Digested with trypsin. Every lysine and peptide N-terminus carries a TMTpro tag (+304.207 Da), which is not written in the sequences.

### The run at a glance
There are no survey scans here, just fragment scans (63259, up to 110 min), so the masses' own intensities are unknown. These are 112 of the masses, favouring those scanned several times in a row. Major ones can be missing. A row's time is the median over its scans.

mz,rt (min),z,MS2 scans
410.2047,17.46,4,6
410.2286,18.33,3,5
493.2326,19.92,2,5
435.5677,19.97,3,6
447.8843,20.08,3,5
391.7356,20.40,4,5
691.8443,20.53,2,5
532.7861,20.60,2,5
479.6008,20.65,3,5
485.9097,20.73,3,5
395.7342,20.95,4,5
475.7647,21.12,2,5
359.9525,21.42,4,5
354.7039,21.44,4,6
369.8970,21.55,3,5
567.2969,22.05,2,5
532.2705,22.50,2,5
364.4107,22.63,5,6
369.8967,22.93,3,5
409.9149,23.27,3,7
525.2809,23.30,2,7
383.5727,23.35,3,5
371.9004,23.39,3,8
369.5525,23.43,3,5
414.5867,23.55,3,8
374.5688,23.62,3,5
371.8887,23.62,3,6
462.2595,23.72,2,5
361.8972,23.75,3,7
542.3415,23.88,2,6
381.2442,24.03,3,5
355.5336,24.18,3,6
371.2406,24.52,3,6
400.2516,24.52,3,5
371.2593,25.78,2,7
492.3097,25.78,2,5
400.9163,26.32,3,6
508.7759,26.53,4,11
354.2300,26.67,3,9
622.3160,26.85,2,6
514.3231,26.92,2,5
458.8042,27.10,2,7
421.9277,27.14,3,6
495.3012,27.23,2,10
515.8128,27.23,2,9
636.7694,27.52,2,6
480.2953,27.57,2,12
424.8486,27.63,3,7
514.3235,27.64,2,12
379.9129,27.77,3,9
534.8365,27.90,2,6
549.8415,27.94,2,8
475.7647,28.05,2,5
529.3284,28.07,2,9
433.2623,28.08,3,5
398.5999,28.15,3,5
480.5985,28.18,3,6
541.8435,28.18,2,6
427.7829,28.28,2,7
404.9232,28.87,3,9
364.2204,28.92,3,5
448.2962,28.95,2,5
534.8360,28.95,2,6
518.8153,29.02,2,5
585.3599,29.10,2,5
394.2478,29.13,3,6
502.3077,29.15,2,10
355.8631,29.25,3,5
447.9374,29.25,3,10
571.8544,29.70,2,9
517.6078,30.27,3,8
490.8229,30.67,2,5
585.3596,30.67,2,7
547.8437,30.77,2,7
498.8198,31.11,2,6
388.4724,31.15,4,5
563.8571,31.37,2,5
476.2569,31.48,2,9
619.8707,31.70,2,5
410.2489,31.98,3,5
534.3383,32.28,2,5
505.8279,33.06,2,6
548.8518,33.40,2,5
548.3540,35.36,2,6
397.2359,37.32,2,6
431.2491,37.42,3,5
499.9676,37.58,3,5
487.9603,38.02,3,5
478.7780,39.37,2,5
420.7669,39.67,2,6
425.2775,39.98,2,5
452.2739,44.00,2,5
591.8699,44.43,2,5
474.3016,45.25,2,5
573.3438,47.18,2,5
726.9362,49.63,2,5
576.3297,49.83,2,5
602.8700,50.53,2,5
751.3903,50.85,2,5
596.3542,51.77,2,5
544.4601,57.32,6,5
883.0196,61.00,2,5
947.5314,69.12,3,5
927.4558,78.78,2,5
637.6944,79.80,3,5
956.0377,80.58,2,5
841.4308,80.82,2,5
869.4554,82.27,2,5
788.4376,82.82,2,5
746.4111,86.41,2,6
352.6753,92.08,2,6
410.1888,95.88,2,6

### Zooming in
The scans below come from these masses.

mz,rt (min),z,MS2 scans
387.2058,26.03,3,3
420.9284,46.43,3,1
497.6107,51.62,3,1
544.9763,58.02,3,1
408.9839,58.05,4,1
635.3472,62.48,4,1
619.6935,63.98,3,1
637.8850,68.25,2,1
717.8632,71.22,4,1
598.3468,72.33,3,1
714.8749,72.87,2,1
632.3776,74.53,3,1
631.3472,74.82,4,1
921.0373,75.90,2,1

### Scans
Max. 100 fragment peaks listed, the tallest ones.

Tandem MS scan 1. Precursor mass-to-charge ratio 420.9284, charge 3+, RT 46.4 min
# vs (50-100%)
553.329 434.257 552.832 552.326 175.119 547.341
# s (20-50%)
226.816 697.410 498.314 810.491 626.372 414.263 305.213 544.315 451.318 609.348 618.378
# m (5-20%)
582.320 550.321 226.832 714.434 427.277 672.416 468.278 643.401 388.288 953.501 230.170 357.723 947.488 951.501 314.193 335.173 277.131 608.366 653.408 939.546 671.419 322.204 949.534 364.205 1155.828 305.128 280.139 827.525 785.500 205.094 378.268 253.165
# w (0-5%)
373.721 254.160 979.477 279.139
Sequence: EIAQALRR (0.90); else ELAQALRR (0.05)
The sequence fits with Ile and with Leu.
Peak labels (top candidate): 175.119 -> y1; 305.213 -> tag ion; 314.193 -> y2-NH3; 322.204 -> y5(2+); 357.723 -> y6(2+); 414.263 -> y7(2+); 427.277 -> y3-NH3; 434.257 -> b1; 498.314 -> y4-NH3; 547.341 -> b2; 618.378 -> b3; 626.372 -> y5-NH3; 643.401 -> y5; 697.410 -> y6-NH3; 714.434 -> y6; 810.491 -> y7-NH3; 827.525 -> y7

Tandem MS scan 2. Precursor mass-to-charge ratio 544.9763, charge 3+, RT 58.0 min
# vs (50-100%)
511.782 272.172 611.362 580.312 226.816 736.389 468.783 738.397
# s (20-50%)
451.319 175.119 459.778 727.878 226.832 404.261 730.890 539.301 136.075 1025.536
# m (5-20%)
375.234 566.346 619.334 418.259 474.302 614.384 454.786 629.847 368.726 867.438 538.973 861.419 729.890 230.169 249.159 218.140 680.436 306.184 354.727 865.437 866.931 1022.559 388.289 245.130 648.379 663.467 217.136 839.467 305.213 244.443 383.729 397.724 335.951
Sequence: FRGELDHVLSR (0.99)
Peak labels: 175.119 -> y1; 305.213 -> tag ion; 306.184 -> y5(2+); 375.234 -> y3; 397.724 -> b4(2+); 474.302 -> y4; 511.782 -> b6(2+); 538.973 -> precursor-H2O(3+); 539.301 -> precursor-NH3(3+); 580.312 -> b7(2+); 611.362 -> y5; 629.847 -> b8(2+); 648.379 -> b3-NH3; 839.467 -> y7; 1022.559 -> b6; 1025.536 -> y9

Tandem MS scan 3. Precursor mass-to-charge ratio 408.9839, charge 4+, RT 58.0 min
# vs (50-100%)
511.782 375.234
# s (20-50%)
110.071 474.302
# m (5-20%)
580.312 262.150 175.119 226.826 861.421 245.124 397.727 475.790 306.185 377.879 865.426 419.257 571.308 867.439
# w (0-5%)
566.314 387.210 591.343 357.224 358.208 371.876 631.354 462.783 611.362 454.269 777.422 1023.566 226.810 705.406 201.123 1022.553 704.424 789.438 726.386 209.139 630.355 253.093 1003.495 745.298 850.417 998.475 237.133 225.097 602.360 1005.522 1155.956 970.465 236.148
Same neutral mass as scan 2, in a different charge state and at about the same time. The peaks in common include that scan's b6, b6(2+), b7(2+), y1, y3, y4, y5 and y5(2+).
Sequence: FRGELDHVLSR (0.99)
Peak labels: 110.071 -> imm. H; 175.119 -> y1; 201.123 -> int(LS); 209.139 -> int(HV-CO); 225.097 -> int(DH-CO); 237.133 -> int(HV); 245.124 -> y2-NH3; 253.093 -> int(DH); 262.150 -> y2; 306.185 -> y5(2+); 357.224 -> y3-H2O; 358.208 -> y3-NH3; 375.234 -> y3; 387.210 -> b7(3+); 397.727 -> b4(2+); 454.269 -> b5(2+); 474.302 -> y4; 511.782 -> b6(2+); 571.308 -> b7-H2O(2+); 580.312 -> b7(2+); 611.362 -> y5; 726.386 -> y6; 777.422 -> b4-NH3; 1005.522 -> b6-NH3; 1022.553 -> b6

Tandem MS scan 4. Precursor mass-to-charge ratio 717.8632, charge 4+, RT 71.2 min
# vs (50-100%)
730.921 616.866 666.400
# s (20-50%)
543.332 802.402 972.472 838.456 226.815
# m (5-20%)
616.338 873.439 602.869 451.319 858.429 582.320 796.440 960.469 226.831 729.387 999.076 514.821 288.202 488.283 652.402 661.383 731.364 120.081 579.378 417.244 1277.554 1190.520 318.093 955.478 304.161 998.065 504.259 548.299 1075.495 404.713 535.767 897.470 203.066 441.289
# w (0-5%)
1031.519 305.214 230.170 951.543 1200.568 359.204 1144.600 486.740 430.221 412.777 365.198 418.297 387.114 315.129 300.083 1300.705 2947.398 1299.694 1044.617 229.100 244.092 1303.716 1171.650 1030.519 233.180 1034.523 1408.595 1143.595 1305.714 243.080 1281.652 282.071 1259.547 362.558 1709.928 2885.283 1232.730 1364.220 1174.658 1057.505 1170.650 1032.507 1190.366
Sequence: SKGFGFVEMSDDSAADQAIER (0.99)
Peak labels: 120.081 -> imm. F; 203.066 -> int(SD); 244.092 -> int(DQ); 300.083 -> int(SDD-H2O); 304.161 -> y2; 305.214 -> tag ion; 315.129 -> int(ADQ); 318.093 -> int(SDD); 412.777 -> b2(2+); 417.244 -> y3; 441.289 -> b3(2+); 488.283 -> y4; 514.821 -> b4(2+); 543.332 -> b5(2+); 616.338 -> y5; 616.866 -> b6(2+); 666.400 -> b7(2+); 730.921 -> b8(2+); 731.364 -> y6; 796.440 -> b9(2+); 802.402 -> y7; 873.439 -> y8; 897.470 -> b11(2+); 960.469 -> y9; 1075.495 -> y10; 1190.520 -> y11; 1232.730 -> b6; 1259.547 -> y12-H2O; 1277.554 -> y12; 1408.595 -> y13
Another precursor seems to contribute: NYFENPMIGSDQK (3+, m/z 717.71): 451.319 -> y1; 579.378 -> y2; 582.320 -> b2; 729.387 -> b3; 838.456 -> y5; 858.429 -> b4; 951.543 -> y6; 972.472 -> b5; 1200.568 -> b7

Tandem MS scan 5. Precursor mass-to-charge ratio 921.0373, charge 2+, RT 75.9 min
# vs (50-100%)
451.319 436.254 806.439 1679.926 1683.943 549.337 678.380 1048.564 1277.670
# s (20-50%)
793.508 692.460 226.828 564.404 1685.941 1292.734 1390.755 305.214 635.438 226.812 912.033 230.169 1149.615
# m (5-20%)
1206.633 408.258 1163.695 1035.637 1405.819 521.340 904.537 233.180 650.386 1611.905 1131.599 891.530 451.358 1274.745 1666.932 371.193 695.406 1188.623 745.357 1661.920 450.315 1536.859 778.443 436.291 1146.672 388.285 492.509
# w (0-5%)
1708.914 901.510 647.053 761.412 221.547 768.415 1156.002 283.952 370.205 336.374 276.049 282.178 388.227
Sequence: MIEQIETGAIK (0.99)
Peak labels: 305.214 -> tag ion; 371.193 -> int(IEQ); 408.258 -> a1; 436.254 -> b1; 451.319 -> y1; 521.340 -> a2; 549.337 -> b2; 564.404 -> y2; 635.438 -> y3; 650.386 -> a3; 678.380 -> b3; 692.460 -> y4; 778.443 -> a4; 793.508 -> y5; 806.439 -> b4; 901.510 -> b5-H2O; 904.537 -> y6-H2O; 912.033 -> precursor-H2O(2+); 1035.637 -> y7; 1048.564 -> b6; 1131.599 -> b7-H2O; 1146.672 -> y8-NH3; 1149.615 -> b7; 1163.695 -> y8; 1188.623 -> b8-H2O; 1206.633 -> b8; 1277.670 -> b9; 1292.734 -> y9; 1390.755 -> b10; 1405.819 -> y10

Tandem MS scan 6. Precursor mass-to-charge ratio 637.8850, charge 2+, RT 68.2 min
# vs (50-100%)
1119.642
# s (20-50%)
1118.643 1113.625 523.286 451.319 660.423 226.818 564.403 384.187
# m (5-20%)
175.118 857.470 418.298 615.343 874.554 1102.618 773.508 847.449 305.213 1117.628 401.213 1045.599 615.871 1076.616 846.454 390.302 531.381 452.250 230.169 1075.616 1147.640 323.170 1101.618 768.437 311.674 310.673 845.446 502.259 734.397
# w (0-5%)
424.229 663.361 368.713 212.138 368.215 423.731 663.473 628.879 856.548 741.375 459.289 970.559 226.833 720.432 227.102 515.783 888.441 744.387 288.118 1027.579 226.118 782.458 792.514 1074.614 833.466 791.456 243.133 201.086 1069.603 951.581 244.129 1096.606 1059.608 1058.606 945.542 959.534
Sequence: ILEITPER (0.99)
Peak labels: 175.118 -> y1; 305.213 -> tag ion; 384.187 -> y3-NH3; 390.302 -> a1; 401.213 -> y3; 418.298 -> b1; 502.259 -> y4; 531.381 -> b2; 615.343 -> y5; 628.879 -> precursor-H2O(2+); 660.423 -> b3; 744.387 -> y6; 773.508 -> b4; 856.548 -> b5-H2O; 857.470 -> y7; 874.554 -> b5

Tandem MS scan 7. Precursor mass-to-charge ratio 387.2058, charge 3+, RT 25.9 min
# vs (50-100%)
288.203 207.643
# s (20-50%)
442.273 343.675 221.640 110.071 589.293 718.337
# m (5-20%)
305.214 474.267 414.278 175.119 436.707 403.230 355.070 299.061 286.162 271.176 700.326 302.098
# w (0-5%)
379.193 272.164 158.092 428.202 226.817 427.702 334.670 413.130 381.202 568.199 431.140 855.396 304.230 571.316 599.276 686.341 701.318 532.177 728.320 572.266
Sequence: HEDADLR (0.99)
Peak labels: 110.071 -> imm. H; 158.092 -> y1-NH3; 175.119 -> y1; 221.640 -> b1(2+); 271.176 -> y2-NH3; 286.162 -> b2(2+); 288.203 -> y2; 302.098 -> int(DAD); 305.214 -> tag ion; 334.670 -> b3-H2O(2+); 343.675 -> b3(2+); 379.193 -> b4(2+); 381.202 -> precursor-H2O(3+); 403.230 -> y3; 414.278 -> a1; 427.702 -> b5-H2O(2+); 428.202 -> b5-H2O(2+)+i; 431.140 -> int(EDAD); 436.707 -> b5(2+); 442.273 -> b1; 474.267 -> y4; 571.316 -> b2; 572.266 -> y5-NH3; 589.293 -> y5; 686.341 -> b3; 700.326 -> y6-H2O; 718.337 -> y6

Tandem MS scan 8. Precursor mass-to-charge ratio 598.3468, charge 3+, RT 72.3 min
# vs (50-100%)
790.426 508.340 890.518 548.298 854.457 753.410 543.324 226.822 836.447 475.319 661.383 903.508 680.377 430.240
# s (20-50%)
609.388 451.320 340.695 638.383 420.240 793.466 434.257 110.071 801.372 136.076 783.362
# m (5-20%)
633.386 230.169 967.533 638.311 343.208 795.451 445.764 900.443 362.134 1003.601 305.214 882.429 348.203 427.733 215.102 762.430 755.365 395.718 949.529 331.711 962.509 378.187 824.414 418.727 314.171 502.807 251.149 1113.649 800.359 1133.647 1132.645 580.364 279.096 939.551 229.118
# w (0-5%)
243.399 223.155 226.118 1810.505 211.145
Sequence: ENIELPLHLSPAR (0.99)
Peak labels: 110.071 -> imm. H; 211.145 -> int(LP); 223.155 -> int(LH-CO); 251.149 -> int(LH); 305.214 -> tag ion; 340.695 -> y6(2+); 343.208 -> y3; 348.203 -> int(PLH); 430.240 -> y4; 434.257 -> b1; 445.764 -> y8(2+); 543.324 -> y5; 548.298 -> b2; 633.386 -> a3; 661.383 -> b3; 680.377 -> y6; 762.430 -> a4; 790.426 -> b4; 793.466 -> y7; 890.518 -> y8; 903.508 -> b5; 1003.601 -> y9; 1113.649 -> b7; 1132.645 -> y10; 1133.647 -> y10+i

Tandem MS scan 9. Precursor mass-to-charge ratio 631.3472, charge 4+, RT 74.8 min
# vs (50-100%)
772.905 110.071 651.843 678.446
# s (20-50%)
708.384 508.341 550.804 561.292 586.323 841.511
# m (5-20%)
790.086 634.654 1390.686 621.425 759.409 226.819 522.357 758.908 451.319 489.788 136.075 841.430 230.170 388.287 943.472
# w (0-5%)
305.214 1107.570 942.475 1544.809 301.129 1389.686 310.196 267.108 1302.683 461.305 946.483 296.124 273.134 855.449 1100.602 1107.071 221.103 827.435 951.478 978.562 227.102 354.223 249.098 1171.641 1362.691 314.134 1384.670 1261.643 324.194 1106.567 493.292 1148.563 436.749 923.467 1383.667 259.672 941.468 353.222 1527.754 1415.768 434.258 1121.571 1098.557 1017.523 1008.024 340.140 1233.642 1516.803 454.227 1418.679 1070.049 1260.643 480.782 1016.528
Sequence: GREPQLDAMLEHYGIKG (0.99)
Peak labels: 110.071 -> imm. H; 136.075 -> imm. Y; 227.102 -> int(EP); 249.098 -> int(EH-H2O); 259.672 -> b2(2+); 267.108 -> int(EH); 273.134 -> int(HY-CO); 301.129 -> int(HY); 305.214 -> tag ion; 324.194 -> b3(2+); 436.749 -> b5(2+); 454.227 -> int(PQLD); 489.788 -> y6(2+); 493.292 -> b6(2+); 508.341 -> y2; 550.804 -> b7(2+); 561.292 -> b12(3+); 586.323 -> b8(2+); 621.425 -> y3; 634.654 -> b14(3+); 651.843 -> b9(2+); 678.446 -> y4; 708.384 -> b10(2+); 772.905 -> b11(2+); 841.430 -> b12(2+); 841.511 -> y5; 942.475 -> b14-H2O(2+); 951.478 -> b14(2+); 978.562 -> y6; 1008.024 -> b15(2+); 1100.602 -> b7; 1171.641 -> b8; 1302.683 -> b9; 1415.768 -> b10; 1516.803 -> a11; 1544.809 -> b11

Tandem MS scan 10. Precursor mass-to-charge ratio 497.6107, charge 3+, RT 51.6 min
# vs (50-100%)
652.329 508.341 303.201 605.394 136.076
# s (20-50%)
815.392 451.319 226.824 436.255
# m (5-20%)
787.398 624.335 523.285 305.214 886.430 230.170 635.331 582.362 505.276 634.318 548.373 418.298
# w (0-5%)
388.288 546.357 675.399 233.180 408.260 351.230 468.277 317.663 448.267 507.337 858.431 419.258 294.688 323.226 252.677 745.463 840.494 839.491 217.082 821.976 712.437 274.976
Sequence: MSEYAPGK (0.99)
Peak labels: 136.076 -> imm. Y; 217.082 -> int(SE); 294.688 -> y3-NH3(2+); 303.201 -> y3(2+); 305.214 -> tag ion; 408.260 -> a1; 436.255 -> b1; 451.319 -> y1; 505.276 -> b2-H2O; 508.341 -> y2; 523.285 -> b2; 605.394 -> y3; 624.335 -> a3; 634.318 -> b3-H2O; 652.329 -> b3; 787.398 -> a4; 815.392 -> b4; 839.491 -> y5; 840.494 -> y5+i; 858.431 -> a5; 886.430 -> b5

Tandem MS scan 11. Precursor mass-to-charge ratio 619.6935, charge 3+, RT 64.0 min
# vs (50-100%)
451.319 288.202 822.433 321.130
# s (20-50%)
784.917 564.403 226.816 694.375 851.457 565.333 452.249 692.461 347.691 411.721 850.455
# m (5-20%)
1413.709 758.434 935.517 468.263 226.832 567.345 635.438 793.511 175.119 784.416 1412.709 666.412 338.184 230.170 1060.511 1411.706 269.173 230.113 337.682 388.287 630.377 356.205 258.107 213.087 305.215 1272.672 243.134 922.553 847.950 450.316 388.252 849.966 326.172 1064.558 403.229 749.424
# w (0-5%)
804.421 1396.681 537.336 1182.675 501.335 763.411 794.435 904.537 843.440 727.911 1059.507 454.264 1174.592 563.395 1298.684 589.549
Relative to scan 5, the neutral mass is about 16.00 Da heavier. Shared peaks include scan 5's y1, y2, y3, y4 and y5. Moved by the same mass: that scan's b1 to 452.249, b2 to 565.333, b3 to 694.375, b4 to 822.433, b6 to 1064.558.
Sequence: M(ox)IEQIETGAIK (0.99)
Peak labels: 230.113 -> int(TGA); 305.215 -> tag ion; 388.252 -> y5-H2O(2+); 451.319 -> y1; 452.249 -> b1; 501.335 -> b2-CH4SO; 537.336 -> a2; 564.403 -> y2; 565.333 -> b2; 630.377 -> b3-CH4SO; 635.438 -> y3; 692.461 -> y4; 694.375 -> b3; 758.434 -> b4-CH4SO; 793.511 -> y5; 794.435 -> a4; 804.421 -> b4-H2O; 822.433 -> b4; 904.537 -> y6-H2O; 922.553 -> y6; 935.517 -> b5; 1064.558 -> b6

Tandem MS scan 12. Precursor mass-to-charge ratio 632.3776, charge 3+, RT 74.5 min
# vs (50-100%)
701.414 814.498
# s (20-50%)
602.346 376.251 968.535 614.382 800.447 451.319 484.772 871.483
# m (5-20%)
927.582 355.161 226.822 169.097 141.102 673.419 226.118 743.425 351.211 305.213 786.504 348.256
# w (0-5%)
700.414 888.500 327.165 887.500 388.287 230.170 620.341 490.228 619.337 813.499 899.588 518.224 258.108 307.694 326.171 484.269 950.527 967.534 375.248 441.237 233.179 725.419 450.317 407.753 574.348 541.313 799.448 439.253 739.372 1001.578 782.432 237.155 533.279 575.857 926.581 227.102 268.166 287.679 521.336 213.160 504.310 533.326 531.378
Sequence: no reliable match

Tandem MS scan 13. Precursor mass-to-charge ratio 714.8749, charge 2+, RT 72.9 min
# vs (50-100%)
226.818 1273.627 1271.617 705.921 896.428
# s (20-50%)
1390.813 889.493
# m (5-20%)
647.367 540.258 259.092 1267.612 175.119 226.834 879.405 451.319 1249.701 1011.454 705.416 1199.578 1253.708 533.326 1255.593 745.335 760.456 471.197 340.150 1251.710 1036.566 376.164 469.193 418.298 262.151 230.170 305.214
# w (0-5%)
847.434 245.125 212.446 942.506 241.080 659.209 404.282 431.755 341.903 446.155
Sequence: IDNLEFMSR (0.99)
Peak labels: 175.119 -> y1; 245.125 -> y2-NH3; 262.151 -> y2; 305.214 -> tag ion; 376.164 -> y3-NH3; 418.298 -> b1; 533.326 -> b2; 540.258 -> y4; 647.367 -> b3; 760.456 -> b4; 879.405 -> y7-NH3; 889.493 -> b5; 896.428 -> y7; 1011.454 -> y8; 1036.566 -> b6

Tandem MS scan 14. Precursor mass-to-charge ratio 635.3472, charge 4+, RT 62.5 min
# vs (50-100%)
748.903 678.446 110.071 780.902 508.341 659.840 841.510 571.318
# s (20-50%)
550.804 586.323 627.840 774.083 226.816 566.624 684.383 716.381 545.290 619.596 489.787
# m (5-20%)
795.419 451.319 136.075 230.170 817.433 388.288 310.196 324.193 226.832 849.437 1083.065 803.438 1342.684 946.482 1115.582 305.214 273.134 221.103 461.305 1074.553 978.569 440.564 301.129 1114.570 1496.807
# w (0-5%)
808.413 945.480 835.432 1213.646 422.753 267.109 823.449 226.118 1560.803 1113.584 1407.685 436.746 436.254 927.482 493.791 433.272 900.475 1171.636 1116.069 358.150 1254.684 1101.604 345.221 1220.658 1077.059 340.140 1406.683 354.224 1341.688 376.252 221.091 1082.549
Against scan 9, the neutral mass is about 16.00 Da heavier. Shared peaks include scan 9's b7(2+), b8, b8(2+), y2, y4, y5, y6 and y6(2+). Shifted by that mass, divided by the ion's charge: that scan's b9(2+) to 659.840, b10(2+) to 716.381, b11 to 1560.803, b11(2+) to 780.902, b12(2+) to 849.437.
Sequence: GREPQLDAM(ox)LEHYGIKG (0.99)
Peak labels: 110.071 -> imm. H; 136.075 -> imm. Y; 221.091 -> int(YG); 226.118 -> int(PQ); 267.109 -> int(EH); 273.134 -> int(HY-CO); 301.129 -> int(HY); 305.214 -> tag ion; 324.193 -> b3(2+); 358.150 -> int(HYG); 436.746 -> b5(2+); 489.787 -> y6(2+); 508.341 -> y2; 550.804 -> b7(2+); 566.624 -> b12(3+); 586.323 -> b8(2+); 659.840 -> b9(2+); 678.446 -> y4; 716.381 -> b10(2+); 780.902 -> b11(2+); 841.510 -> y5; 849.437 -> b12(2+); 978.569 -> y6; 1171.636 -> b8; 1496.807 -> b11-CH4SO; 1560.803 -> b11

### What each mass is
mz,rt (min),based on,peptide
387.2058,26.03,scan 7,HEDADLR
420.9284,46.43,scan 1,EIAQALRR
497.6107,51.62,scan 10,MSEYAPGK
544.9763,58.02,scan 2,FRGELDHVLSR
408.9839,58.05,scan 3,FRGELDHVLSR
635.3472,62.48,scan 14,GREPQLDAM(ox)LEHYGIKG
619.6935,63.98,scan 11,M(ox)IEQIETGAIK
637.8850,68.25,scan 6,ILEITPER
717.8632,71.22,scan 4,SKGFGFVEMSDDSAADQAIER
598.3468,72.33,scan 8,ENIELPLHLSPAR
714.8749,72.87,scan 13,IDNLEFMSR
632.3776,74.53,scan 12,no label
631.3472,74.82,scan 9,GREPQLDAMLEHYGIKG
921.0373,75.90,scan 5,MIEQIETGAIK